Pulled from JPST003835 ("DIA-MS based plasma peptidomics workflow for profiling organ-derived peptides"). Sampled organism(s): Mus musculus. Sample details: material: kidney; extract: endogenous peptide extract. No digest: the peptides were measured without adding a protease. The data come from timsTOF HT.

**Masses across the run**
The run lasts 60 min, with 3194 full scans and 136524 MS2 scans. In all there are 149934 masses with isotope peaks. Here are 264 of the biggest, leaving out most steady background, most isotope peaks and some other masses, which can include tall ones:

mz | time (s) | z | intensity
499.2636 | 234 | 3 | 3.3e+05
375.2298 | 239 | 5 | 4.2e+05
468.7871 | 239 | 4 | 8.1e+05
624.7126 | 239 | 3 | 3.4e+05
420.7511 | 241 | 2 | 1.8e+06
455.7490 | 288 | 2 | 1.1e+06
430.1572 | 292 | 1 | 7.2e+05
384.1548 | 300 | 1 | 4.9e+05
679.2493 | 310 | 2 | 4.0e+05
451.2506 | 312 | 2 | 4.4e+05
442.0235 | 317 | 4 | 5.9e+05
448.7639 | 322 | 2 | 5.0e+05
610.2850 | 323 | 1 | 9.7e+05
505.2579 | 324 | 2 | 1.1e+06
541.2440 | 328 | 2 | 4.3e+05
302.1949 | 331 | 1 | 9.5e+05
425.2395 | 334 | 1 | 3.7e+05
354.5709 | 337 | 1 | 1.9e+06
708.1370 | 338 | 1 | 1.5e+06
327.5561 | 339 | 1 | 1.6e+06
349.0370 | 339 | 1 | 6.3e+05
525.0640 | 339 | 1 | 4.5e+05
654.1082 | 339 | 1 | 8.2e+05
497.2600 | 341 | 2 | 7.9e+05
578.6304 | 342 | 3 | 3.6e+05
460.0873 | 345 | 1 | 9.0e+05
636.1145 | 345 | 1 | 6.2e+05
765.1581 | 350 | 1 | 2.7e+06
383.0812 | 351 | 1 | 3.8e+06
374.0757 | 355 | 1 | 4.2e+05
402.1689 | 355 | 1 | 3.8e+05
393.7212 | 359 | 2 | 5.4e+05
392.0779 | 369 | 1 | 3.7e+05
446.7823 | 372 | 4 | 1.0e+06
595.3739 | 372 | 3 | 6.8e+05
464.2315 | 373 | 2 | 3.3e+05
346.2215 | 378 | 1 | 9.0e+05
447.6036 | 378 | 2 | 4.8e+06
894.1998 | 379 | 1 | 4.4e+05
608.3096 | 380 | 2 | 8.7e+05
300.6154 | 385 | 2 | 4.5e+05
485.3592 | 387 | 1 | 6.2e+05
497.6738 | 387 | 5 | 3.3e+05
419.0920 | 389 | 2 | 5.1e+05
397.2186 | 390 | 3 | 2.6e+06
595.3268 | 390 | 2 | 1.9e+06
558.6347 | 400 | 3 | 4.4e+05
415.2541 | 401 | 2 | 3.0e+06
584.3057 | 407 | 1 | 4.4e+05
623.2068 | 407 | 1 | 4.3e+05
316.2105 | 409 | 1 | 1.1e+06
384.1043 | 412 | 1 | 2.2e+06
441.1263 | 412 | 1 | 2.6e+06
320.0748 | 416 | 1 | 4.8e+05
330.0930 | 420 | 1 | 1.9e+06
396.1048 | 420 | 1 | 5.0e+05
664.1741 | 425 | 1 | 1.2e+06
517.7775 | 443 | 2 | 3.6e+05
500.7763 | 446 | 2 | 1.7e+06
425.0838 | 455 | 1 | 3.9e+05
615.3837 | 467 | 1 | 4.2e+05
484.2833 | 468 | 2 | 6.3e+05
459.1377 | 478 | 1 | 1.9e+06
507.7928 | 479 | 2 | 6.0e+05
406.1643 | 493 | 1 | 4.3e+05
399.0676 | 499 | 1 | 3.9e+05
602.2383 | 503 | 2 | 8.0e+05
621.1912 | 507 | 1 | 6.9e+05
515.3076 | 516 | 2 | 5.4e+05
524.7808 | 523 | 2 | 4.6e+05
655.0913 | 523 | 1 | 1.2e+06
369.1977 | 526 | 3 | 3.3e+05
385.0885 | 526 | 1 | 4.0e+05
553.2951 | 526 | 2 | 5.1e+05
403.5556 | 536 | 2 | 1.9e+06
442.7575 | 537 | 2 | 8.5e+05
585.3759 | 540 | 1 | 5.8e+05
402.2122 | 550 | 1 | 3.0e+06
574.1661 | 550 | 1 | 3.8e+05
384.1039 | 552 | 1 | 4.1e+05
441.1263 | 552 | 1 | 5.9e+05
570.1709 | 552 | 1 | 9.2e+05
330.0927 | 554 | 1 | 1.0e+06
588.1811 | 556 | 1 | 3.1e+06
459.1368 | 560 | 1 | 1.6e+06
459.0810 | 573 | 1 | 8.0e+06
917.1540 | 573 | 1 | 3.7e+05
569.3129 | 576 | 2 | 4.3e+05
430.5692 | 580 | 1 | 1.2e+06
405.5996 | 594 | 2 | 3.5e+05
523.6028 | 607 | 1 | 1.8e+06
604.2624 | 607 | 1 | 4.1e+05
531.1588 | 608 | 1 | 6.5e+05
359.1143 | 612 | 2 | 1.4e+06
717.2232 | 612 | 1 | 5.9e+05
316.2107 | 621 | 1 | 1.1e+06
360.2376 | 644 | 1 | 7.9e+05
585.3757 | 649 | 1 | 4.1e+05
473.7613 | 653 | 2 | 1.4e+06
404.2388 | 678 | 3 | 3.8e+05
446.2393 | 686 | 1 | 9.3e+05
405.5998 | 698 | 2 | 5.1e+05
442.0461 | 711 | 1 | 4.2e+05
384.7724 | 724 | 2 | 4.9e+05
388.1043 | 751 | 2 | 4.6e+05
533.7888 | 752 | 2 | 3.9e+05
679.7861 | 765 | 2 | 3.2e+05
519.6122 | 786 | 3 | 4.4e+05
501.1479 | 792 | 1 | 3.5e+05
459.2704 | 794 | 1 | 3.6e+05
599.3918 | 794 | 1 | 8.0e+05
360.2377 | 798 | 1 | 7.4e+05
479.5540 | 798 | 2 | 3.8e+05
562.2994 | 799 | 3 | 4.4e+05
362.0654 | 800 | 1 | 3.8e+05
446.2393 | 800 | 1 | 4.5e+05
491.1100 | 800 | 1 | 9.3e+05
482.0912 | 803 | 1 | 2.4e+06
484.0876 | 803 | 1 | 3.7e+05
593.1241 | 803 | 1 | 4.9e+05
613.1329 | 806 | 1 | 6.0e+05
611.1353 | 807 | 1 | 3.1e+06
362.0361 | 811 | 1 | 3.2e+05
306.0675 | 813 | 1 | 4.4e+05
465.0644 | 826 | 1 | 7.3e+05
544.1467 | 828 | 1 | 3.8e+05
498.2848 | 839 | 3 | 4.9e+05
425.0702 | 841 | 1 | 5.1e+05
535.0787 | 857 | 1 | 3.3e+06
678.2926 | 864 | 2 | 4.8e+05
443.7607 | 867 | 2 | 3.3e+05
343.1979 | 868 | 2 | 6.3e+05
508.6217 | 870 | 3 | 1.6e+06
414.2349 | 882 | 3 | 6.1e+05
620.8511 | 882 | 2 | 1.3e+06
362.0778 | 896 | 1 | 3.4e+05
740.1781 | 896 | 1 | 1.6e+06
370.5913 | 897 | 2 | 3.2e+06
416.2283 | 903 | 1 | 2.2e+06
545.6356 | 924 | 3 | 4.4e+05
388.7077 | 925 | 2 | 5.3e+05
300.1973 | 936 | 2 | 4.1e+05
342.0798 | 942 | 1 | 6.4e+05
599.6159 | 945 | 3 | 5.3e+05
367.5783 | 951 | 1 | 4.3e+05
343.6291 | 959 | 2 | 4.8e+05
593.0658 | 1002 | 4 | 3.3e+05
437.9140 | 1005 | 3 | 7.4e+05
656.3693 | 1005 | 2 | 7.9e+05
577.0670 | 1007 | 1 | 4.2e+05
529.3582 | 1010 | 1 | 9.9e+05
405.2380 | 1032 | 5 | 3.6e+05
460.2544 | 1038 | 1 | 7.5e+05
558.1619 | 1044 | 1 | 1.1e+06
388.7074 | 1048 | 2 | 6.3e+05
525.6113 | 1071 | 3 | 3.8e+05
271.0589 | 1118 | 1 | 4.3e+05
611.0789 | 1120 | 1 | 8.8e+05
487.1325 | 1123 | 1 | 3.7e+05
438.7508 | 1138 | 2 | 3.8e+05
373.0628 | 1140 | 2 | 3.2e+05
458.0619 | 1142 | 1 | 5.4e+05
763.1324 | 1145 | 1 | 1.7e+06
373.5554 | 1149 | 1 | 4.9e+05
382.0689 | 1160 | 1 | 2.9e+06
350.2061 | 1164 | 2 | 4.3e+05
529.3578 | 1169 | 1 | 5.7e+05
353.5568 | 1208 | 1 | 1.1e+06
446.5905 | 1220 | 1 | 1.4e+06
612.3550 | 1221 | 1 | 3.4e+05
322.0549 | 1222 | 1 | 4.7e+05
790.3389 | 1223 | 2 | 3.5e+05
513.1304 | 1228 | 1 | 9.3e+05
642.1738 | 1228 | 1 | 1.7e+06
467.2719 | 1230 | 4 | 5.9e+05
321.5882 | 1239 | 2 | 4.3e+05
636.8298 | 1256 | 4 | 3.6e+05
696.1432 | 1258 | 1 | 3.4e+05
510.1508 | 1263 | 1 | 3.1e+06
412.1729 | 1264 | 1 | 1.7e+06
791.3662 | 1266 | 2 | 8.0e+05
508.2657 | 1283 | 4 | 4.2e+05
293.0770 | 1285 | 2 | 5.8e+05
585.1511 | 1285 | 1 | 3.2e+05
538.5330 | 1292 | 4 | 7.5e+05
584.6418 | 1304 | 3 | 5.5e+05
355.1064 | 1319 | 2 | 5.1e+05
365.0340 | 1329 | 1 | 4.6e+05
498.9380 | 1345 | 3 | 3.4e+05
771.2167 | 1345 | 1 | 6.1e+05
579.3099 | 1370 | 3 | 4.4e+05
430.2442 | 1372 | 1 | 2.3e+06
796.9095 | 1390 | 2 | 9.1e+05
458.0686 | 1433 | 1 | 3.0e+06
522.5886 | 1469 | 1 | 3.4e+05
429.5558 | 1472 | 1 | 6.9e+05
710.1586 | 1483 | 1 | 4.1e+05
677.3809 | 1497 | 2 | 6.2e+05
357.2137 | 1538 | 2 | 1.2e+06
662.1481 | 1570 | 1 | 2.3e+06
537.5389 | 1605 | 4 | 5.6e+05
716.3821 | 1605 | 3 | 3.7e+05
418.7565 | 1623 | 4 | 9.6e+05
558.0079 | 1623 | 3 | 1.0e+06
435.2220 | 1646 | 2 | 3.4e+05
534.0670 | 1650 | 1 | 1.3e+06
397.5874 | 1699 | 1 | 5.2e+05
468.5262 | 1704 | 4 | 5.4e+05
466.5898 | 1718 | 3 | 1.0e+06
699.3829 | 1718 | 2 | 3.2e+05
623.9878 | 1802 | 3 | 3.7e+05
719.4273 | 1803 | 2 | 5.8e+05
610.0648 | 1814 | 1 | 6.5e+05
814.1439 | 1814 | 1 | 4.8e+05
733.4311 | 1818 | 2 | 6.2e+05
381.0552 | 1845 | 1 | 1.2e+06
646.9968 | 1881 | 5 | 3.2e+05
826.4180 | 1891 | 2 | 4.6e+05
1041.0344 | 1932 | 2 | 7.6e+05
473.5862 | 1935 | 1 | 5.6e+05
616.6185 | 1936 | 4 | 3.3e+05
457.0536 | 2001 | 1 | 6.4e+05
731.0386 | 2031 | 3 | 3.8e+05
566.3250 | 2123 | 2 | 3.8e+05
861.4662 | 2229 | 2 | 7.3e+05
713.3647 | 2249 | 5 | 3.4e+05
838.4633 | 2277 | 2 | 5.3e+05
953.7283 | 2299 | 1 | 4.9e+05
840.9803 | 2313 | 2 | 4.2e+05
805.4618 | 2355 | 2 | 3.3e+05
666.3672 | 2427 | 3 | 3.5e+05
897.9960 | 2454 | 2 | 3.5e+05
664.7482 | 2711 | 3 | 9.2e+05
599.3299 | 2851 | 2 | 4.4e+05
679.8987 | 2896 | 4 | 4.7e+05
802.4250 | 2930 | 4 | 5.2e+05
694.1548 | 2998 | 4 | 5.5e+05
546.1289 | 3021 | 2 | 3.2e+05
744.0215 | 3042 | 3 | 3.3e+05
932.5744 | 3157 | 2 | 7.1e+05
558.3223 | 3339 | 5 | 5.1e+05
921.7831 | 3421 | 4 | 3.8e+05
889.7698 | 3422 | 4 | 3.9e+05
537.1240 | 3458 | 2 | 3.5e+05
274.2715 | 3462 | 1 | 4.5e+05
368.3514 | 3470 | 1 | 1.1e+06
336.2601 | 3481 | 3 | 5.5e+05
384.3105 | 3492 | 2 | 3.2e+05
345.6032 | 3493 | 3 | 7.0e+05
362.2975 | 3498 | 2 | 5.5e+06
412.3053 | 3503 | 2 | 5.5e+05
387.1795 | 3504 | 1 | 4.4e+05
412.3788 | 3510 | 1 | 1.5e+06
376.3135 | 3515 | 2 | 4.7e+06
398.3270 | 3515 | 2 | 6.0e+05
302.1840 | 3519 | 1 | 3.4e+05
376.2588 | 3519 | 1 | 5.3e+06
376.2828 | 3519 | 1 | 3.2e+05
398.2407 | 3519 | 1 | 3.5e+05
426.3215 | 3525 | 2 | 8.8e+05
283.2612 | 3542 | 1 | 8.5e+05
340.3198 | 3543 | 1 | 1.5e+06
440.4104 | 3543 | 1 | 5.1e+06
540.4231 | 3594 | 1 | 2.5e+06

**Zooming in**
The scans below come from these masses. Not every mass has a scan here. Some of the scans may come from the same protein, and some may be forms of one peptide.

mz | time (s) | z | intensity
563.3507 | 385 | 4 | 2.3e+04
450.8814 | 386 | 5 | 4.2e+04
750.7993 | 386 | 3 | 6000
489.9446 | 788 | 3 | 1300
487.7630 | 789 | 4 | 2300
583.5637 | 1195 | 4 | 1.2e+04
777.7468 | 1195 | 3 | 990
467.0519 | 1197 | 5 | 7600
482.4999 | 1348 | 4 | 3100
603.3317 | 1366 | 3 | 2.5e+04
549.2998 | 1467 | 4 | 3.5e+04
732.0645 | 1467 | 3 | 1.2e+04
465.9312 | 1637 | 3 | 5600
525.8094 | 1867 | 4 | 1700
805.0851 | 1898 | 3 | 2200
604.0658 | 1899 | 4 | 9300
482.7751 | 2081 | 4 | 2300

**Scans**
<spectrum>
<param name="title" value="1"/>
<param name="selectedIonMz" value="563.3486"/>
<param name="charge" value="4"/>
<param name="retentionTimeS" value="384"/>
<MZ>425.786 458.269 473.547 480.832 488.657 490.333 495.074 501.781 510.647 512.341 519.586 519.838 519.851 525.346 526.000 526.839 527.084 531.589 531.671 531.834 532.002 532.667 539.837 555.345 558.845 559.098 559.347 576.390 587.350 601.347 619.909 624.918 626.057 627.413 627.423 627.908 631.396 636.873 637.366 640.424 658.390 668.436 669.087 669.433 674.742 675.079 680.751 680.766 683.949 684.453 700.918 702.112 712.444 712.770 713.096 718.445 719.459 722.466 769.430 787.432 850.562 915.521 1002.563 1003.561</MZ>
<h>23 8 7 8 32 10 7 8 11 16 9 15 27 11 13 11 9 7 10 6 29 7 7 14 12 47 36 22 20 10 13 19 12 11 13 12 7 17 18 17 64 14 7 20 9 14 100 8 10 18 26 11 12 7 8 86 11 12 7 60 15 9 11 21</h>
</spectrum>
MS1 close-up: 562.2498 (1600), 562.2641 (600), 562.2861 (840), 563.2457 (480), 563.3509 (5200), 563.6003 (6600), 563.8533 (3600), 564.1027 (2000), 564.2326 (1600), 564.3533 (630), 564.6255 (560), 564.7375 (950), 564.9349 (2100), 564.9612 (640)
Peptide: PLGLRGKKKAAKSKEAARLVE
Probability correct: 0.99
Protein: PDZ domain-containing protein GIPC2 (Gipc2, Q9Z2H7)
Annotation: y5 at 587.350, y6 at 658.390, y7 at 787.432, y8 at 915.521, y8²⁺ at 458.269, y9 at 1002.563, y9²⁺ at 501.781, y11²⁺ at 601.347, y12²⁺ at 636.873, y13²⁺ at 700.918, y19³⁺ at 680.751, y20³⁺ at 718.445, b7 at 722.466, b8 at 850.562, b8²⁺ at 425.786, b10²⁺ at 525.346, b12²⁺ at 624.918, b13²⁺ at 668.436, b14³⁺ at 488.657, b15³⁺ at 531.671, b16³⁺ at 555.345, y7-H2O at 769.430, b9-H2O²⁺ at 480.832, parent-H2O⁴⁺ at 558.845, parent-NH3⁴⁺ at 559.098, parent-NH3⁴⁺ M+1 at 559.347

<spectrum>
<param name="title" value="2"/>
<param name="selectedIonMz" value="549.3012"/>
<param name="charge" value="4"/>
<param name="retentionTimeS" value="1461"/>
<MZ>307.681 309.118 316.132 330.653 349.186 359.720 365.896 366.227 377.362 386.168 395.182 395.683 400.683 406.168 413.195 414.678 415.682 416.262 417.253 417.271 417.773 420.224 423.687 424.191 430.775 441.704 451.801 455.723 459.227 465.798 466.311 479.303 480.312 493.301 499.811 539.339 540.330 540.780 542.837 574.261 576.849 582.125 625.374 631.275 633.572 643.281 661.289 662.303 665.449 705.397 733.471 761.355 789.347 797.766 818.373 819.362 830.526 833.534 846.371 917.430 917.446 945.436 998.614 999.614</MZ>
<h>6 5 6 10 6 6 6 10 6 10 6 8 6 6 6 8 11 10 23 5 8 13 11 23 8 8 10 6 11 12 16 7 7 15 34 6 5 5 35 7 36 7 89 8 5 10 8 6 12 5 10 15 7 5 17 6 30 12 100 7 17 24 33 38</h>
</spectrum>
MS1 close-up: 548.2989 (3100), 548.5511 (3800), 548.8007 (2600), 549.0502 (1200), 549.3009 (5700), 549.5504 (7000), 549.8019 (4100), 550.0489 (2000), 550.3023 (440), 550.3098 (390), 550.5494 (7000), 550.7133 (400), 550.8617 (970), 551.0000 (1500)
Peptide: GERSSGSQGVPGPPAPARKLVF
Probability correct: 0.90
Protein: PDZ domain-containing protein GIPC2 (Gipc2, Q9Z2H7)
Annotation: y6 at 733.471, y7 at 830.526, y9 at 998.614, y9²⁺ at 499.811, y10³⁺ at 365.896, y11²⁺ at 576.849, y12²⁺ at 625.374, y12³⁺ at 417.253, b6 at 574.261, b7 at 661.289, b8 at 789.347, b8²⁺ at 395.182, b9 at 846.371, b9²⁺ at 423.687, b10 at 945.436, b7-H2O at 643.281, b8-H2O²⁺ at 386.168, b9-H2O²⁺ at 414.678, a8 at 761.355, a9 at 818.373, a10 at 917.446, int(PGPP) at 349.186, int(PGPPA) at 420.224, int(PARKLV) at 665.449, y9 M+1 at 999.614

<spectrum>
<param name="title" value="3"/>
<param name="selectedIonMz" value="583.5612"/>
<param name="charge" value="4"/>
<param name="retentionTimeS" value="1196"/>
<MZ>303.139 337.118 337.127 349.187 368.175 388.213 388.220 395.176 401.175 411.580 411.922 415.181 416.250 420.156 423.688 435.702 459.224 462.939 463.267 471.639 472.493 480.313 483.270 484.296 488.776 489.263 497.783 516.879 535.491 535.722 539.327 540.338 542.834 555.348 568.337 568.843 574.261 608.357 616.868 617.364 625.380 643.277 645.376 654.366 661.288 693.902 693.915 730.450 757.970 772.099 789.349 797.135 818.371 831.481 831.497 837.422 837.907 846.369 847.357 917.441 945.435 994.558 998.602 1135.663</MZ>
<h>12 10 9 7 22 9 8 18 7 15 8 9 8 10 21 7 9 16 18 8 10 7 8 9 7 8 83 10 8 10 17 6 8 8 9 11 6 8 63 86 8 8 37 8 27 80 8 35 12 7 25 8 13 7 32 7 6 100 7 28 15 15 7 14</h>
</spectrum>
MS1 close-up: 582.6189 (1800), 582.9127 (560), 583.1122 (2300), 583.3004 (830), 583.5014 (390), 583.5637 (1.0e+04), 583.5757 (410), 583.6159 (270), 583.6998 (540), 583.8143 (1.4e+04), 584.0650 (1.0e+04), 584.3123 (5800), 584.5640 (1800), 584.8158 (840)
Against scan 2, this peptide measures about 137.04 Da heavier. The peaks in common include that scan's b6, b7, b8, b8²⁺, b9, b9²⁺ and b10. Moved by the same mass, divided by the ion's charge: scan 2's y9 to 1135.663 (y10 here), y9²⁺ to 568.337 (y10²⁺ here), y10³⁺ to 411.580 (y11³⁺ here), y11²⁺ to 645.376 (y12²⁺ here), y12²⁺ to 693.902 (y13²⁺ here).
Peptide: GERSSGSQGVPGPPAPARKLVFH
Probability correct: 0.90
Protein: PDZ domain-containing protein GIPC2 (Gipc2, Q9Z2H7)
Annotation: y2 at 303.139, y8²⁺ at 484.296, y10 at 1135.663, y10²⁺ at 568.337, y11²⁺ at 616.868, y11³⁺ at 411.580, y12²⁺ at 645.376, y13²⁺ at 693.902, y13³⁺ at 462.939, b6 at 574.261, b7 at 661.288, b8 at 789.349, b8²⁺ at 395.176, b9 at 846.369, b9²⁺ at 423.688, b10 at 945.435, y11-NH3²⁺ at 608.357, b7-H2O at 643.277, b9-NH3²⁺ at 415.181, a9 at 818.371, a10 at 917.441, int(PGPP) at 349.187, y10²⁺ M+1 at 568.843, y11²⁺ M+1 at 617.364

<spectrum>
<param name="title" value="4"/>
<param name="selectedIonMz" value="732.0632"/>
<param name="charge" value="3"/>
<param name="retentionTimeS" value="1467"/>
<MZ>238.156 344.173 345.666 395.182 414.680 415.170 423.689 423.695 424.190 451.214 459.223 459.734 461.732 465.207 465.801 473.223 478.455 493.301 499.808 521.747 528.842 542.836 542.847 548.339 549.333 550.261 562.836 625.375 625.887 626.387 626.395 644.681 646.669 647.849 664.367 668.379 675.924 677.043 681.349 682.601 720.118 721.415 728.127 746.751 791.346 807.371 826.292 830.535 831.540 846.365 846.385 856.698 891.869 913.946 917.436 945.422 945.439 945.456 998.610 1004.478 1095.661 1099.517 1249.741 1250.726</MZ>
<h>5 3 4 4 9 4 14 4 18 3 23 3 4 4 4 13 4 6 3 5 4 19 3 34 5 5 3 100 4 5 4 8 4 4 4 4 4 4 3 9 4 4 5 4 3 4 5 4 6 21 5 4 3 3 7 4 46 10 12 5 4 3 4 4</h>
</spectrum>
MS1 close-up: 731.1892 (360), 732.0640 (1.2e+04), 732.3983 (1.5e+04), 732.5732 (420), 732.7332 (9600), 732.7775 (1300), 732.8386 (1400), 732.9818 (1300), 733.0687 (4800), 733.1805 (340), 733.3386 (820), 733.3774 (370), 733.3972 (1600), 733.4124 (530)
Same neutral mass as scan 2, at another charge and at about the same time. Recurring here: scan 2's b8²⁺, b9, b9²⁺, b10, y7, y9, y9²⁺ and y12²⁺.
Peptide: GERSSGSQGVPGPPAPARKLVF
Probability correct: 0.90
Protein: PDZ domain-containing protein GIPC2 (Gipc2, Q9Z2H7)
Annotation: y7 at 830.535, y9 at 998.610, y9²⁺ at 499.808, y10 at 1095.661, y10²⁺ at 548.339, y12 at 1249.741, y12²⁺ at 625.375, b8²⁺ at 395.182, b9 at 846.365, b9²⁺ at 423.689, b10 at 945.439, b10²⁺ at 473.223, b11²⁺ at 521.747, b12 at 1099.517, b12²⁺ at 550.261, b9-H2O²⁺ at 414.680, b9-NH3²⁺ at 415.170

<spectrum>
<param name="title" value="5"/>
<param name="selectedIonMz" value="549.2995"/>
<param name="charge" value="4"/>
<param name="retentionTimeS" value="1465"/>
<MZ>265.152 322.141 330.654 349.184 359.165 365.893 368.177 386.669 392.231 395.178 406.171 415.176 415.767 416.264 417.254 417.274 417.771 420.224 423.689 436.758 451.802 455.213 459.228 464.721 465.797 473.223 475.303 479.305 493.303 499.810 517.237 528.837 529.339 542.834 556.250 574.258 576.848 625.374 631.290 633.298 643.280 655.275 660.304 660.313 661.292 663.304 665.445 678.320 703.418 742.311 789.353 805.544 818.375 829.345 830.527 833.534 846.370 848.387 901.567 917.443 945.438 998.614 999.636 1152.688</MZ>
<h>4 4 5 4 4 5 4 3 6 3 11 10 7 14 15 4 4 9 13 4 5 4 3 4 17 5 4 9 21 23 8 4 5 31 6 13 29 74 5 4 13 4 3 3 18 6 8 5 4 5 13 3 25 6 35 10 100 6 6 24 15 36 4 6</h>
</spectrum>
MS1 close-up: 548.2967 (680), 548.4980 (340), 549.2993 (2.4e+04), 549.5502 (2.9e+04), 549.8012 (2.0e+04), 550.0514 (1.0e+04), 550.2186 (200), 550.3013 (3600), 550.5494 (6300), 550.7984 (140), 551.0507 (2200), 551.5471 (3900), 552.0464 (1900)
Same neutral mass as scan 4, at another charge and at about the same time. Recurring here: scan 4's b9, b9²⁺, b10, b10²⁺, y7, y9, y9²⁺ and y12²⁺.
Peptide: GERSSGSQGVPGPPAPARKLVF
Probability correct: 0.99
Protein: PDZ domain-containing protein GIPC2 (Gipc2, Q9Z2H7)
Annotation: y2 at 265.152, y7 at 830.527, y7²⁺ at 415.767, y8 at 901.567, y9 at 998.614, y9²⁺ at 499.810, y10³⁺ at 365.893, y11 at 1152.688, y11²⁺ at 576.848, y12²⁺ at 625.374, y12³⁺ at 417.254, y14²⁺ at 703.418, b5 at 517.237, b6 at 574.258, b7 at 661.292, b8 at 789.353, b8²⁺ at 395.178, b9 at 846.370, b9²⁺ at 423.689, b10 at 945.438, b10²⁺ at 473.223, b6-H2O at 556.250, b7-H2O at 643.280, b7-H2O²⁺ at 322.141, b8-NH3²⁺ at 386.669, b9-NH3 at 829.345, b9-NH3²⁺ at 415.176, a7 at 633.298, a9 at 818.375, a10 at 917.443, int(PGPP) at 349.184, int(PGPPA) at 420.224, int(PARKLV) at 665.445

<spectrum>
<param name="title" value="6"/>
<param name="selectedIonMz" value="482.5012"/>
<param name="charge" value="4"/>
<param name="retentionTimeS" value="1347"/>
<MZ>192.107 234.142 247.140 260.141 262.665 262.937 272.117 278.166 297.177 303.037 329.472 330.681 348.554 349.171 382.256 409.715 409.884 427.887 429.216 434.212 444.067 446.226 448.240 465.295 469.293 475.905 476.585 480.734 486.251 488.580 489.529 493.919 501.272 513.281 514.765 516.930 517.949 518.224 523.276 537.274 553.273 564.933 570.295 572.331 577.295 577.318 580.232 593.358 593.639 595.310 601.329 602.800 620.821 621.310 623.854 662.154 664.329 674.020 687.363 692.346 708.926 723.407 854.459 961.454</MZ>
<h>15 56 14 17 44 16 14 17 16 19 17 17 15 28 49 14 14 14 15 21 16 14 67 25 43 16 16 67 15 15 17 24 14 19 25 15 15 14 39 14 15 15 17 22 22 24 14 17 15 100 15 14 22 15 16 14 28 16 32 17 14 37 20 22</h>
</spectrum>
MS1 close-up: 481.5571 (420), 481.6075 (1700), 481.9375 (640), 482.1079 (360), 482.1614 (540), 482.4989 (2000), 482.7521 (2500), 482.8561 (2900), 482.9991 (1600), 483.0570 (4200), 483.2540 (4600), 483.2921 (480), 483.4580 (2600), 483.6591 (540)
Peptide: RPKSMSTDGLMKFVDSK
Probability correct: 0.99
Protein: Citrate synthase, mitochondrial (Cs, Q9CZU6)
Annotation: y2 at 234.142, y3 at 349.171, y4 at 448.240, y5 at 595.310, y6 at 723.407, y7 at 854.459, y10²⁺ at 570.295, y11²⁺ at 620.821, y12²⁺ at 664.329, b3 at 382.256, b4 at 469.293, b6 at 687.363, b9²⁺ at 480.734, b10²⁺ at 537.274, b11²⁺ at 602.800, b13³⁺ at 493.919, y5-H2O at 577.295, int(MK) at 260.141

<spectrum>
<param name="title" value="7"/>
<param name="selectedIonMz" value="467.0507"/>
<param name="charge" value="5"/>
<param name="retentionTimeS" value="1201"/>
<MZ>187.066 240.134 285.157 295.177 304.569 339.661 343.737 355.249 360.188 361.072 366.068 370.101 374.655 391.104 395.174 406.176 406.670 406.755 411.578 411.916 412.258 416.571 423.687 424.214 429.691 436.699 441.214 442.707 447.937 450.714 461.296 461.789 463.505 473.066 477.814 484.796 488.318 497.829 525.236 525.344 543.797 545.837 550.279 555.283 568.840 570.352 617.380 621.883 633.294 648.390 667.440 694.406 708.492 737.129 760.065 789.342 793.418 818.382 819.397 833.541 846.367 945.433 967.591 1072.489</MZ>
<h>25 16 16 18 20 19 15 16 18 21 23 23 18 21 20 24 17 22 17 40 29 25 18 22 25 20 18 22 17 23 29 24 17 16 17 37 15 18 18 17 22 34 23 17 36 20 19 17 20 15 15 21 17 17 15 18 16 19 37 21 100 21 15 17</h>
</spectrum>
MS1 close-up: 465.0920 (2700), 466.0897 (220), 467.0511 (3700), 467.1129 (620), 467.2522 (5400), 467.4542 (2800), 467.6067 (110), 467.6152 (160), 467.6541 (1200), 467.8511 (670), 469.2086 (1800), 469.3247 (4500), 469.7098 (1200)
Same neutral mass as scan 3, at another charge and at about the same time. The peaks in common include scan 3's b8, b8²⁺, b9, b9²⁺, b10 and y11³⁺.
Peptide: GERSSGSQGVPGPPAPARKLVFH
Probability correct: 0.60
Protein: PDZ domain-containing protein GIPC2 (Gipc2, Q9Z2H7), if the peptide is right
Annotation: y8 at 967.591, y11³⁺ at 411.578, b8 at 789.342, b8²⁺ at 395.174, b9 at 846.367, b9²⁺ at 423.687, b10 at 945.433

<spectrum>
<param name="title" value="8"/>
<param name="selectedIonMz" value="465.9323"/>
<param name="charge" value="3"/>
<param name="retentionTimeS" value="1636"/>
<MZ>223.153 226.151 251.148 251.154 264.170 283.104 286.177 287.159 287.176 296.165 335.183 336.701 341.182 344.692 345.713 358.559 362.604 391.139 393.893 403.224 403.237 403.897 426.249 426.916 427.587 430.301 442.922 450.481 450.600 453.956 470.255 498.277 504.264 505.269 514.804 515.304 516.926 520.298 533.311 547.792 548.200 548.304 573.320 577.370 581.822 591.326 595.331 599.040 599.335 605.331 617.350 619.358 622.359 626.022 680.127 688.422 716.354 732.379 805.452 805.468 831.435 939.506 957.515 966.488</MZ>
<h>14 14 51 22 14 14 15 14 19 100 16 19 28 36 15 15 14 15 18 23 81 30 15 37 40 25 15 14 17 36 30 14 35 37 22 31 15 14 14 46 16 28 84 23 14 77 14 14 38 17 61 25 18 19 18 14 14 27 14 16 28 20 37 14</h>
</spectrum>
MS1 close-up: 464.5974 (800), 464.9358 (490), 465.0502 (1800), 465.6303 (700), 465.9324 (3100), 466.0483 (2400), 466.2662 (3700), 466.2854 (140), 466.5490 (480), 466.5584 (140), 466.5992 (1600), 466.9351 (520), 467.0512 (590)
Peptide: HLPKDPMFKLVA
Probability correct: 0.99
Protein: Citrate synthase, mitochondrial (Cs, Q9CZU6)
Annotation: y4 at 430.301, y5 at 577.370, y7 at 805.468, y7²⁺ at 403.237, y10²⁺ at 573.320, b2 at 251.148, b5 at 591.326, b5²⁺ at 296.165, b6²⁺ at 344.692, b8 at 966.488, b9²⁺ at 547.792, b5-H2O²⁺ at 287.159, b10-H2O²⁺ at 595.331, a2 at 223.153, int(PKD) at 341.182, int(PMFK) at 504.264, int(MFKL) at 520.298, int(PMFKL) at 617.350

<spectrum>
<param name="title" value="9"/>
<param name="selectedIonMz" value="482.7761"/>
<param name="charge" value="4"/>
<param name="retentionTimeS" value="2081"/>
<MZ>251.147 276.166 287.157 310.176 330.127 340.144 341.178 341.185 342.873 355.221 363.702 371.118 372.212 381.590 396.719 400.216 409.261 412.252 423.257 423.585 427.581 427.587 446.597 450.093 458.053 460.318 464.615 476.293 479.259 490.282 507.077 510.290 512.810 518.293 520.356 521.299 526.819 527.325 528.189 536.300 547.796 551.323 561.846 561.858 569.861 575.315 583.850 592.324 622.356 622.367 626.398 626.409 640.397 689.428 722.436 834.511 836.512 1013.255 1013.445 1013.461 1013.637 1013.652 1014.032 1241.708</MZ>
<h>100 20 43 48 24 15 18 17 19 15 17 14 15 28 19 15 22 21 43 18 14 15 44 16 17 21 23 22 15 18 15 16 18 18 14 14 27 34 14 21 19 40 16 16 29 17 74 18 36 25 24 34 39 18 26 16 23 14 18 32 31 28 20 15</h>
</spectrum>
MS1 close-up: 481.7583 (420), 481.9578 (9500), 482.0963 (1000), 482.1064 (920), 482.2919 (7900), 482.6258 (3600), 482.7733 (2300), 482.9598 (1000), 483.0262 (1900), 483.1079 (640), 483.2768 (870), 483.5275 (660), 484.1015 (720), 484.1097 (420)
Peptide: HLPKDPMFKLVAQLYK
Probability correct: 0.99
Protein: Citrate synthase, mitochondrial (Cs, Q9CZU6)
Annotation: y2 at 310.176, y3 at 423.257, y4 at 551.323, y4²⁺ at 276.166, y5 at 622.356, y7 at 834.511, y11³⁺ at 446.597, b2 at 251.147, b4 at 476.293, b9²⁺ at 547.796, b5-H2O²⁺ at 287.157, int(PKD) at 341.185

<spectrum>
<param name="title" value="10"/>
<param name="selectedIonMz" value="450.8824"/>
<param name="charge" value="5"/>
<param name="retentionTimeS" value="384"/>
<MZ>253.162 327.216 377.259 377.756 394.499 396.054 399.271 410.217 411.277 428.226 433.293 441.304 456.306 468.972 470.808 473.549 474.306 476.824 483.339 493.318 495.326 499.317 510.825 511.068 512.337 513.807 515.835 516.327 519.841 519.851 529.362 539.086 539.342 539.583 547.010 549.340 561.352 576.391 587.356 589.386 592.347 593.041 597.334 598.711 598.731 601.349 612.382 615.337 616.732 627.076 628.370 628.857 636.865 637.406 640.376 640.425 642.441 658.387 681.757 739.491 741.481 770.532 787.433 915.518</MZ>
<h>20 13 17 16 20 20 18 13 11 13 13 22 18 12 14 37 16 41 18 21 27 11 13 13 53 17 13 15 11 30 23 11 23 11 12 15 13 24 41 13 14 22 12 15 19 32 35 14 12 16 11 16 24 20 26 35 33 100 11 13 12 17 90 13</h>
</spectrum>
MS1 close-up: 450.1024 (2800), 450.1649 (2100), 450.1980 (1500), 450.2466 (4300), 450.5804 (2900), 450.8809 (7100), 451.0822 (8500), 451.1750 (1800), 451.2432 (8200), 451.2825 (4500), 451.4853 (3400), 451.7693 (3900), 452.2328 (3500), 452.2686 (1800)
Same neutral mass as scan 1, in a different charge state and at about the same time. Recurring here: that scan's y5, y6, y7, y8, y11²⁺ and y12²⁺.
Peptide: PLGLRGKKKAAKSKEAARLVE
Probability correct: 0.90
Protein: PDZ domain-containing protein GIPC2 (Gipc2, Q9Z2H7)
Annotation: y5 at 587.356, y6 at 658.387, y7 at 787.433, y8 at 915.518, y11²⁺ at 601.349, y12²⁺ at 636.865, y6-H2O at 640.376, y11-H2O²⁺ at 592.347, int(GLR) at 327.216, int(KKAA) at 399.271, int(EAAR) at 428.226

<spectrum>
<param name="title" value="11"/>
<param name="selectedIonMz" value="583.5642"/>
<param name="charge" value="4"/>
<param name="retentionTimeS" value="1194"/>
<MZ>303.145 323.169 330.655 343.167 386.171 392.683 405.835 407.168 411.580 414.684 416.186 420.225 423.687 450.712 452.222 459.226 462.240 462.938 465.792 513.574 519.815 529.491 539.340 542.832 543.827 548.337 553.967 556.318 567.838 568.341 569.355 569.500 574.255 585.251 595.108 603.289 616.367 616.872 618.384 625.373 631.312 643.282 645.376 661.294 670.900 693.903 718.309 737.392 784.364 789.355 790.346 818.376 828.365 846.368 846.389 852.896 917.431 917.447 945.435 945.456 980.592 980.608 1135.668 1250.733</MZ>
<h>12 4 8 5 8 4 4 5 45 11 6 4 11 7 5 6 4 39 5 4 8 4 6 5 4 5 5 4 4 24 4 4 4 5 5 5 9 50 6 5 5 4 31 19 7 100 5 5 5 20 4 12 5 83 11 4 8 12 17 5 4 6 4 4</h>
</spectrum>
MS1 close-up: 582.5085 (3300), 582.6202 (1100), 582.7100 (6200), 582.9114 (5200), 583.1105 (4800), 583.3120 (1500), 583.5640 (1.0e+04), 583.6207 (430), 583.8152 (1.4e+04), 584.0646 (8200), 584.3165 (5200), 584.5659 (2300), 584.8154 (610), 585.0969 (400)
The same precursor as scan 3 and at about the same time. The peaks in common include scan 3's y2, y10, y10²⁺, y11²⁺, y11³⁺, y12²⁺, y13²⁺ and y13³⁺.
Peptide: GERSSGSQGVPGPPAPARKLVFH
Probability correct: 0.99
Protein: PDZ domain-containing protein GIPC2 (Gipc2, Q9Z2H7)
Annotation: y2 at 303.145, y9²⁺ at 519.815, y10 at 1135.668, y10²⁺ at 568.341, y11²⁺ at 616.872, y11³⁺ at 411.580, y12²⁺ at 645.376, y13²⁺ at 693.903, y13³⁺ at 462.938, b3 at 343.167, b6 at 574.255, b7 at 661.294, b8 at 789.355, b9 at 846.368, b9²⁺ at 423.687, b10 at 945.435, b7-H2O at 643.282, b8-H2O²⁺ at 386.171, b9-H2O at 828.365, b9-H2O²⁺ at 414.684, a9 at 818.376, a10 at 917.447, int(GPPA) at 323.169, int(PGPPA) at 420.225

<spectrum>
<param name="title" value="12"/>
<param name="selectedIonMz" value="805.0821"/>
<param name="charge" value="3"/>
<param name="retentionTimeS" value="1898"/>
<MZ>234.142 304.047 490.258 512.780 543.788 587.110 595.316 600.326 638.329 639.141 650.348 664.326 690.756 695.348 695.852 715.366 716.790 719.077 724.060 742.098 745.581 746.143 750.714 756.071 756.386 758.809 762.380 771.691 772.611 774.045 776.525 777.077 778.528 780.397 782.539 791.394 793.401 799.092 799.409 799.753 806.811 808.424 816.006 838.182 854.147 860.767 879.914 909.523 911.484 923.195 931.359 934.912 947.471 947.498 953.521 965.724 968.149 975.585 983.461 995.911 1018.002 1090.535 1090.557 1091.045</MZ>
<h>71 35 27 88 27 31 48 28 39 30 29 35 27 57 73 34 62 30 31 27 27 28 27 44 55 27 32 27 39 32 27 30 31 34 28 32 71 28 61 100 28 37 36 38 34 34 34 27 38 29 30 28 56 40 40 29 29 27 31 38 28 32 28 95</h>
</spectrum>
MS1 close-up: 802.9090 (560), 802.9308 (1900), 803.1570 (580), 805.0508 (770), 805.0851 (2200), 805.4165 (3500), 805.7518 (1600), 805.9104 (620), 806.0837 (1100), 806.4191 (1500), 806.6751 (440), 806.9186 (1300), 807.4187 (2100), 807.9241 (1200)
Against scan 6, this peptide measures about 486.25 Da heavier. Recurring here: that scan's y2, y5 and y12²⁺. Moved by the same mass, divided by the ion's charge: that scan's b10²⁺ to 780.397 (b14²⁺ here).
Peptide: FPLERPKSMSTDGLMKFVDSK
Probability correct: 0.90
Protein: Citrate synthase, mitochondrial (Cs, Q9CZU6)
Annotation: y2 at 234.142, y5 at 595.316, y9²⁺ at 512.780, y12²⁺ at 664.326, b9²⁺ at 543.788, b12²⁺ at 695.348, b14²⁺ at 780.397, b19²⁺ at 1090.557, parent-H2O³⁺ at 799.092, parent-NH3³⁺ at 799.409, b12²⁺ M+1 at 695.852

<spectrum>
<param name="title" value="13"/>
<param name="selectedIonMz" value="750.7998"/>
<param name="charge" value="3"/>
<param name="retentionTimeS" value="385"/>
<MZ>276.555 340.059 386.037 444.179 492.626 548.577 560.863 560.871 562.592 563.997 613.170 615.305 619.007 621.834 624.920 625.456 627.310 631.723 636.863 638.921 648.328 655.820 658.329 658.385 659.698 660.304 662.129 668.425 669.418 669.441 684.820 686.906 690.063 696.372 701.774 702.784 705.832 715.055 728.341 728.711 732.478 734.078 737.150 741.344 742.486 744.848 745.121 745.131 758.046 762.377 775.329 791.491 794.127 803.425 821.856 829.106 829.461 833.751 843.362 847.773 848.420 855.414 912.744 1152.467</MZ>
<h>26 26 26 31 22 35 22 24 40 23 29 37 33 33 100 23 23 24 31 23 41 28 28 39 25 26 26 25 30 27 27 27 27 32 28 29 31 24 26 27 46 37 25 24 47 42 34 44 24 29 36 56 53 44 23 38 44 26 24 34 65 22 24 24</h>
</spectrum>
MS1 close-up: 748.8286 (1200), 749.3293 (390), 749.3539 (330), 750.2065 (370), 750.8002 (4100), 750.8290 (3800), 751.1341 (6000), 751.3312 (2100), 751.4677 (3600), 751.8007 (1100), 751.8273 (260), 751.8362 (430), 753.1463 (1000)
The same neutral mass as scan 1, at another charge and at about the same time. Recurring here: that scan's b12²⁺, b13²⁺, y6 and y12²⁺.
Peptide: PLGLRGKKKAAKSKEAARLVE
Probability correct: 0.90
Protein: PDZ domain-containing protein GIPC2 (Gipc2, Q9Z2H7)
Annotation: y6 at 658.385, y12²⁺ at 636.863, b11²⁺ at 560.871, b12²⁺ at 624.920, b13²⁺ at 668.425, b14²⁺ at 732.478, parent-NH3³⁺ at 745.121

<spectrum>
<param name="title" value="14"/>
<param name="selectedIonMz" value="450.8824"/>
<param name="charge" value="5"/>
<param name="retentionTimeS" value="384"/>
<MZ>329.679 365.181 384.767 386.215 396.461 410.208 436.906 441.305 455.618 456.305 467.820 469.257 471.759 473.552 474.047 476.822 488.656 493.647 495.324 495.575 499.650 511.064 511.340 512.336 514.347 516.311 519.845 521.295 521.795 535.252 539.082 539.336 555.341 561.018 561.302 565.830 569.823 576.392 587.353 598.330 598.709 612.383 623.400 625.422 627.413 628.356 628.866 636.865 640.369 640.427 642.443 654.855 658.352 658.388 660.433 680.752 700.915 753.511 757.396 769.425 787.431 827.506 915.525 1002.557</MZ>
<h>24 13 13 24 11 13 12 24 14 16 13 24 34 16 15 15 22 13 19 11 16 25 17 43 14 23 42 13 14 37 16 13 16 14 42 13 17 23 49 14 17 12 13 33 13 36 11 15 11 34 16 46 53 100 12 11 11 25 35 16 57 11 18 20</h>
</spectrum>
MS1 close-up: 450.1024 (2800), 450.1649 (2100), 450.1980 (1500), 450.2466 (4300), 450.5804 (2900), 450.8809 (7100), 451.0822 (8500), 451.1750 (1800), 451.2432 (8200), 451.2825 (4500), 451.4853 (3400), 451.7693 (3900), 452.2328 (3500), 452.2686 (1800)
The same precursor as scan 10 and at about the same time. Shared peaks include scan 10's y5, y6, y7, y8 and y12²⁺.
Peptide: PLGLRGKKKAAKSKEAARLVE
Probability correct: 0.99
Protein: PDZ domain-containing protein GIPC2 (Gipc2, Q9Z2H7)
Annotation: y4 at 516.311, y5 at 587.353, y6 at 658.388, y7 at 787.431, y8 at 915.525, y9 at 1002.557, y10²⁺ at 565.830, y12²⁺ at 636.865, y13²⁺ at 700.915, y19³⁺ at 680.752, b14³⁺ at 488.656, y7-H2O at 769.425, y12-NH3²⁺ at 628.356

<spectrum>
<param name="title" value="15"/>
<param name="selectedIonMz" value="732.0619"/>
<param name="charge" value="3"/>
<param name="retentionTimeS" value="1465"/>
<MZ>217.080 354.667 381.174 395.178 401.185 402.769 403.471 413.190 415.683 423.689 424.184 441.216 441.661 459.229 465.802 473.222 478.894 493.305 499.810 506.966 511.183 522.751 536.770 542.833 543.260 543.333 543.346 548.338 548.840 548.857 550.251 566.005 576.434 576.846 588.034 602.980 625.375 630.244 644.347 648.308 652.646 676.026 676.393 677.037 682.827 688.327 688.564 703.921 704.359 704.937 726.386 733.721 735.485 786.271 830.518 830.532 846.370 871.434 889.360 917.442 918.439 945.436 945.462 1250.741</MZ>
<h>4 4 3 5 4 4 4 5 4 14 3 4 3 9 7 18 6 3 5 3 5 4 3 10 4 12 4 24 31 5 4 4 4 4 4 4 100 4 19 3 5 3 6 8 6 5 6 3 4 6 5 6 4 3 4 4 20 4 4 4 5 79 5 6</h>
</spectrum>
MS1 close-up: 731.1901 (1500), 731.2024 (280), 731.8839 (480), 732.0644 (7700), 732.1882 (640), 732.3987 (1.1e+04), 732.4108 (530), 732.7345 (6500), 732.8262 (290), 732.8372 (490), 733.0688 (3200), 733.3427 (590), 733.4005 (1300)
Same precursor as scan 4 and at about the same time. Shared peaks include scan 4's b9²⁺, b10, b10²⁺, b12²⁺, y7, y9²⁺, y10²⁺ and y12²⁺.
Peptide: GERSSGSQGVPGPPAPARKLVF
Probability correct: 0.90
Protein: PDZ domain-containing protein GIPC2 (Gipc2, Q9Z2H7)
Annotation: y7 at 830.518, y9²⁺ at 499.810, y10²⁺ at 548.338, y11²⁺ at 576.846, y12²⁺ at 625.375, b8²⁺ at 395.178, b9 at 846.370, b9²⁺ at 423.689, b10 at 945.436, b10²⁺ at 473.222, b12²⁺ at 550.251, b15²⁺ at 682.827, a10 at 917.442, parent-NH3³⁺ at 726.386, y10²⁺ M+1 at 548.840

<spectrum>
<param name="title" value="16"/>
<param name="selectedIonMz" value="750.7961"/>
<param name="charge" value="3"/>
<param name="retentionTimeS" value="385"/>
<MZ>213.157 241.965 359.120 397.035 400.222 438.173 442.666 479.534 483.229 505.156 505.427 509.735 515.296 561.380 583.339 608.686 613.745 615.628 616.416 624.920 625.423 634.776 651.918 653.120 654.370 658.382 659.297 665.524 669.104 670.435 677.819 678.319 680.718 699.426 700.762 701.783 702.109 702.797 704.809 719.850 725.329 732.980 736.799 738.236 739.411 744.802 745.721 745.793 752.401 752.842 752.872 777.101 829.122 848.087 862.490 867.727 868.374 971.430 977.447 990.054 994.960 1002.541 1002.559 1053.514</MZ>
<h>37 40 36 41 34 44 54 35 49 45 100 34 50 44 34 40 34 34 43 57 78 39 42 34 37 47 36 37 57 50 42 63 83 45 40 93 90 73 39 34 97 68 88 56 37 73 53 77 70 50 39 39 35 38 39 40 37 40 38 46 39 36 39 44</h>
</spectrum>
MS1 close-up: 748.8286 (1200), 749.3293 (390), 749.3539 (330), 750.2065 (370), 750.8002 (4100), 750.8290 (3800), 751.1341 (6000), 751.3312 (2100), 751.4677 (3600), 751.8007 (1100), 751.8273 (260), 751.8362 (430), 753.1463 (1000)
The same neutral mass as scan 1, in a different charge state and at about the same time. Recurring here: that scan's b12²⁺, y6 and y9.
Peptide: PLGLRGKKKAAKSKEAARLVE
Probability correct: 0.60
Protein: PDZ domain-containing protein GIPC2 (Gipc2, Q9Z2H7), if the peptide is right
Annotation: y6 at 658.382, y9 at 1002.559, b12²⁺ at 624.920, parent-H2O³⁺ at 744.802, b12²⁺ M+1 at 625.423

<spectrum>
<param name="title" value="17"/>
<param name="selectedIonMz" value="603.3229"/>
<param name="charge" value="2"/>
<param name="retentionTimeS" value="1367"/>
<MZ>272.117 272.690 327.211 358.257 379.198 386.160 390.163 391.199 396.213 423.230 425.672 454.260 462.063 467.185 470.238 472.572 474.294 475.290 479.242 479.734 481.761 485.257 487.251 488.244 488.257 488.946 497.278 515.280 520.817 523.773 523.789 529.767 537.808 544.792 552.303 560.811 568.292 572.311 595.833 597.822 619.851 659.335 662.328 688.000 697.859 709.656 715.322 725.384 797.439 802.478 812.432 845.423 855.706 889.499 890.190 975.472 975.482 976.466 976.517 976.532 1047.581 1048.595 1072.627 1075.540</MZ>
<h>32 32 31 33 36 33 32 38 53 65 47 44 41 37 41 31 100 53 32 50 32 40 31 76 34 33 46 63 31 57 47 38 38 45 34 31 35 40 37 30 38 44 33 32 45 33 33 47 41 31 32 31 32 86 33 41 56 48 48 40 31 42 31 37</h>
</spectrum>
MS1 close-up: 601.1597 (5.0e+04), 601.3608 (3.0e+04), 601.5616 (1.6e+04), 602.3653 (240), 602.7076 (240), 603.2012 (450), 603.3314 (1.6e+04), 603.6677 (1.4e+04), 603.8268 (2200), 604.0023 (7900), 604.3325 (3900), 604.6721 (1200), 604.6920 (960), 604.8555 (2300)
Peptide: ASASSTNLKDVL
Probability correct: 0.99
Protein: Citrate synthase, mitochondrial (Cs, Q9CZU6)
Annotation: y4 at 474.294, y7 at 802.478, y8 at 889.499, y9 at 976.532, y10 at 1047.581, b10 at 975.472, b10²⁺ at 488.244, y10-H2O²⁺ at 515.280, b5-H2O at 386.160, b8-NH3 at 715.322, b10-H2O²⁺ at 479.242, b10-NH3²⁺ at 479.734, int(SSTN) at 390.163

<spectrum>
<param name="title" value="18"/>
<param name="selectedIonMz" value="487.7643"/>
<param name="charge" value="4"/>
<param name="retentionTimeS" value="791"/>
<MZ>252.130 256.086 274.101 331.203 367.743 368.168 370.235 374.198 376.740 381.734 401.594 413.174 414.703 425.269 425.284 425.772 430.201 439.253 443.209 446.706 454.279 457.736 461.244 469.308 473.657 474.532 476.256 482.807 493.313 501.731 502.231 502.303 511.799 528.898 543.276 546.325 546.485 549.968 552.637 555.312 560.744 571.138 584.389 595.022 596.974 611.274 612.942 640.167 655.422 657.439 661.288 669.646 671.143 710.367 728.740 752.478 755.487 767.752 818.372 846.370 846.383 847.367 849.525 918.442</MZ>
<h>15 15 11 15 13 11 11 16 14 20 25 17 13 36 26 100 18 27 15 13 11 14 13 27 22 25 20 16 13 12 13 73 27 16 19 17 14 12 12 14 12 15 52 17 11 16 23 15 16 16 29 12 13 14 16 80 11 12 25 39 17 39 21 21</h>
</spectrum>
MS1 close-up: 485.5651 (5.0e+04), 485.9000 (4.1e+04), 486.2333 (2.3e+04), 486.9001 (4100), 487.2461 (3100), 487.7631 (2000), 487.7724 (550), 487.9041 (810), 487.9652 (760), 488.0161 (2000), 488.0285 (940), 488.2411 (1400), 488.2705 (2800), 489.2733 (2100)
Against scan 15, this peptide measures about 246.14 Da lighter. Shared peaks include scan 15's b9. Moved by the same mass, divided by the ion's charge: scan 15's y7 to 584.389 (y5 here), y9²⁺ to 376.740 (y7²⁺ here), y10²⁺ to 425.269 (y8²⁺ here), y12²⁺ to 502.303 (y10²⁺ here).
Peptide: GERSSGSQGVPGPPAPARKL
Probability correct: 0.90
Protein: PDZ domain-containing protein GIPC2 (Gipc2, Q9Z2H7)
Annotation: y5 at 584.389, y6 at 655.422, y7 at 752.478, y7²⁺ at 376.740, y8 at 849.525, y8²⁺ at 425.269, y10²⁺ at 502.303, b4 at 430.201, b7 at 661.288, b9 at 846.370, b4-NH3 at 413.174, a9 at 818.372, b9 M+1 at 847.367

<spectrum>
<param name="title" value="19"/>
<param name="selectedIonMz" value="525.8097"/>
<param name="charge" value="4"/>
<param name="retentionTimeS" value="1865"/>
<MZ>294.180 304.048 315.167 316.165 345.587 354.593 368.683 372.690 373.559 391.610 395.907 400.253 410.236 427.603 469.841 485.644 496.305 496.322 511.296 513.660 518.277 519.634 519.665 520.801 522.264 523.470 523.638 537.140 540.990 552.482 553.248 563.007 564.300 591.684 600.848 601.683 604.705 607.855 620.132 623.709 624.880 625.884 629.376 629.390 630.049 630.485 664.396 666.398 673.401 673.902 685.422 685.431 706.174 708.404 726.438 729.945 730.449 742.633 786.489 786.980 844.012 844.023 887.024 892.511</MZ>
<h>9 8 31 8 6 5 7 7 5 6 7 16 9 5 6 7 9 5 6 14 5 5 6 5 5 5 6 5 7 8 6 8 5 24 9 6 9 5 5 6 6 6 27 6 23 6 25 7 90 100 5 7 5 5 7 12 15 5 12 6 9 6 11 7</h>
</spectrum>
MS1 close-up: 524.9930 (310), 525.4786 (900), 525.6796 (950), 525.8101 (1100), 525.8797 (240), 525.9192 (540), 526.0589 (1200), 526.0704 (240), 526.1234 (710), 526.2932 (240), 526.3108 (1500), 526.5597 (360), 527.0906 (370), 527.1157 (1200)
Peptide: DVLSNLIPKEQARIKTFK
Probability correct: 0.90
Protein: Citrate synthase, mitochondrial (Cs, Q9CZU6)
Annotation: y2 at 294.180, y8²⁺ at 496.305, y10²⁺ at 624.880, y11²⁺ at 673.401, y12²⁺ at 729.945, y13²⁺ at 786.489, y15²⁺ at 887.024, y15³⁺ at 591.684, y16³⁺ at 629.376, y11-H2O²⁺ at 664.396, int(LSN) at 315.167, y11²⁺ M+1 at 673.902, y12²⁺ M+1 at 730.449

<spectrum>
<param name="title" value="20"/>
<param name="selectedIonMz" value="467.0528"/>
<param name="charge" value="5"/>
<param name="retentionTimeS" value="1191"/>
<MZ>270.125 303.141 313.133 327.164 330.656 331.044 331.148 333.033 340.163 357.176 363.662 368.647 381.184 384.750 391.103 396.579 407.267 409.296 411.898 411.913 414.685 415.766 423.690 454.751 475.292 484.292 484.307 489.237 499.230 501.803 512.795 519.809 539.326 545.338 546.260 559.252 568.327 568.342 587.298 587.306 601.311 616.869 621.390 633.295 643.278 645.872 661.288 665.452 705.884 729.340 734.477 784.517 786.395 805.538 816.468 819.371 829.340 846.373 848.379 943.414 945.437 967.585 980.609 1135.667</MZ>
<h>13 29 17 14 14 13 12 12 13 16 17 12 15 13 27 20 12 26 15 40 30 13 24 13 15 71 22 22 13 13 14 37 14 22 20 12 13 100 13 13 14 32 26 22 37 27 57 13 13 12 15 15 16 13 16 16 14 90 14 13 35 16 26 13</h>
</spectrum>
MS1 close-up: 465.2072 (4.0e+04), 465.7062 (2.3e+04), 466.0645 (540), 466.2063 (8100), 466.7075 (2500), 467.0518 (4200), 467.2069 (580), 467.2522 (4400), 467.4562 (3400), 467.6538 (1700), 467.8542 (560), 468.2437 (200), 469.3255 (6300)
Same neutral mass as scan 11, in a different charge state and at about the same time. The peaks in common include scan 11's b9, b9²⁺, b10, y2, y9²⁺, y10, y10²⁺ and y11²⁺.
Peptide: GERSSGSQGVPGPPAPARKLVFH
Probability correct: 0.90
Protein: PDZ domain-containing protein GIPC2 (Gipc2, Q9Z2H7)
Annotation: y2 at 303.141, y8 at 967.585, y8²⁺ at 484.292, y9²⁺ at 519.809, y10 at 1135.667, y10²⁺ at 568.342, y11²⁺ at 616.869, b7 at 661.288, b7²⁺ at 331.148, b9 at 846.373, b9²⁺ at 423.690, b10 at 945.437, b5-H2O at 499.230, b7-H2O at 643.278, b9-NH3 at 829.340, b9-H2O²⁺ at 414.685, a7 at 633.295

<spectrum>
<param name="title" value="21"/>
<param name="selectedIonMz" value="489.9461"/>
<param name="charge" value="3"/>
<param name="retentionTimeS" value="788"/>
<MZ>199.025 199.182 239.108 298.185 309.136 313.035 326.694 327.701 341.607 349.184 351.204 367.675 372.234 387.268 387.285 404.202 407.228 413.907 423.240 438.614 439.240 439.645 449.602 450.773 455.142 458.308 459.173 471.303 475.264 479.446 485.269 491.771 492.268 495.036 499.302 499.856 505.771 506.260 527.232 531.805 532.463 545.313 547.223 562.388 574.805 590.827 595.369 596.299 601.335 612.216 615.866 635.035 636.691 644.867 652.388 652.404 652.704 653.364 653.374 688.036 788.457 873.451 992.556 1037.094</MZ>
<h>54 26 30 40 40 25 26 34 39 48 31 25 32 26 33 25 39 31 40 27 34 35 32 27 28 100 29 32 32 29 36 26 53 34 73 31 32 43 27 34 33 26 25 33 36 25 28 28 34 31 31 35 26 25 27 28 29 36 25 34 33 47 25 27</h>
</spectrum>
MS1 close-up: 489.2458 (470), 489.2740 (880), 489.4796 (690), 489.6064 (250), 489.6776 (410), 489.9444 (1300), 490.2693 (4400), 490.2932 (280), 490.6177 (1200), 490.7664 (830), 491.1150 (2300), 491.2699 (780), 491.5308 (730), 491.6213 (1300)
Peptide: SGRVVPGYGHAVLR
Probability correct: 0.90
Protein: Citrate synthase, mitochondrial (Cs, Q9CZU6)
Annotation: y3 at 387.268, y4 at 458.308, y5 at 595.369, y5²⁺ at 298.185, y6 at 652.388, y6²⁺ at 326.694, y9²⁺ at 485.269, b5 at 499.302, b7 at 653.374, b9 at 873.451, b10²⁺ at 505.771, a5 at 471.303

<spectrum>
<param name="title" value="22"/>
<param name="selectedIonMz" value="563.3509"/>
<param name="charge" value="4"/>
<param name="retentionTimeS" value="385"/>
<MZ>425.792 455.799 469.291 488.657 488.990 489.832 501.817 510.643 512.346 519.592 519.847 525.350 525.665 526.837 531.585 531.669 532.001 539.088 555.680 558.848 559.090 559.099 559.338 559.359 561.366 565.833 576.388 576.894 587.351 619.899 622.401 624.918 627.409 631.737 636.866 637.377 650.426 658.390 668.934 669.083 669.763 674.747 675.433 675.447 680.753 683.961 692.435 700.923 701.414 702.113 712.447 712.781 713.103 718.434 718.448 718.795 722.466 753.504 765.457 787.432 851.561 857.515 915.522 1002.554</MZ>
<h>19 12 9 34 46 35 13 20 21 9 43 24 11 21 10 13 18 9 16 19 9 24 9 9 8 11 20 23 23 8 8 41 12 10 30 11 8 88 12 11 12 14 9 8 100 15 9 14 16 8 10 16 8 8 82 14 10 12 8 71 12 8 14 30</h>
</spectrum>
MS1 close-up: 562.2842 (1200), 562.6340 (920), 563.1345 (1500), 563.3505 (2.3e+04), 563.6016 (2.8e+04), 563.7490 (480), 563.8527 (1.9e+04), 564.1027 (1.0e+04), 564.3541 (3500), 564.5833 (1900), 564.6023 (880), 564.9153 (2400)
The same neutral mass as scan 10, in a different charge state and at about the same time. The peaks in common include that scan's y5, y6, y7, y8 and y12²⁺.
Peptide: PLGLRGKKKAAKSKEAARLVE
Probability correct: 0.99
Protein: PDZ domain-containing protein GIPC2 (Gipc2, Q9Z2H7)
Annotation: y5 at 587.351, y6 at 658.390, y7 at 787.432, y8 at 915.522, y9 at 1002.554, y10²⁺ at 565.833, y12²⁺ at 636.866, y13²⁺ at 700.923, y16²⁺ at 857.515, y19³⁺ at 680.753, y20³⁺ at 718.448, y20⁴⁺ at 539.088, b7 at 722.466, b8²⁺ at 425.792, b9²⁺ at 489.832, b10²⁺ at 525.350, b12²⁺ at 624.918, b14³⁺ at 488.657, b15³⁺ at 531.669, parent-H2O⁴⁺ at 558.848, parent-NH3⁴⁺ at 559.090, b14³⁺ M+1 at 488.990, b15³⁺ M+1 at 532.001, parent-H2O⁴⁺ M+1 at 559.099, parent-NH3⁴⁺ M+1 at 559.338

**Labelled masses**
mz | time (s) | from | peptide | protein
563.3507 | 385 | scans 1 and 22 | PLGLRGKKKAAKSKEAARLVE | Gipc2
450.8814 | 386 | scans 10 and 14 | PLGLRGKKKAAKSKEAARLVE | Gipc2
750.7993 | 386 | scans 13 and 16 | PLGLRGKKKAAKSKEAARLVE | Gipc2
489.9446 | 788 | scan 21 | SGRVVPGYGHAVLR | Cs
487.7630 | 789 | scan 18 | GERSSGSQGVPGPPAPARKL | Gipc2
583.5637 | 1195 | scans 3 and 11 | GERSSGSQGVPGPPAPARKLVFH | Gipc2
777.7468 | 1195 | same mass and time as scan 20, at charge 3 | GERSSGSQGVPGPPAPARKLVFH | Gipc2
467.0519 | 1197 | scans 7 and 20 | GERSSGSQGVPGPPAPARKLVFH | Gipc2
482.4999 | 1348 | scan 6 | RPKSMSTDGLMKFVDSK | Cs
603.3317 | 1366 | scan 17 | ASASSTNLKDVL | Cs
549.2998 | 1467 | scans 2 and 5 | GERSSGSQGVPGPPAPARKLVF | Gipc2
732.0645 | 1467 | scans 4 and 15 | GERSSGSQGVPGPPAPARKLVF | Gipc2
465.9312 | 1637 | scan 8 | HLPKDPMFKLVA | Cs
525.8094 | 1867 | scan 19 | DVLSNLIPKEQARIKTFK | Cs
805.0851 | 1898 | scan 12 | FPLERPKSMSTDGLMKFVDSK | Cs
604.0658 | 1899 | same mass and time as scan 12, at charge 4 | FPLERPKSMSTDGLMKFVDSK | Cs
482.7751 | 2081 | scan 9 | HLPKDPMFKLVAQLYK | Cs

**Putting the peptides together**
- Scans 1, 2, 3, 4, 5, 10, 11, 13, 14, 15, 18, 20 and 22: 4 peptides of PDZ domain-containing protein GIPC2 (Gipc2, Q9Z2H7). These scans cover residues 2-45 of its 314 residues. Scans 7 and 16 may belong here too.
- Scans 6, 8, 9, 12, 17, 19 and 21: 7 peptides of Citrate synthase, mitochondrial (Cs, Q9CZU6). These scans cover residues 26-52, 338-351, 367-382 and 444-464 of its 464 residues.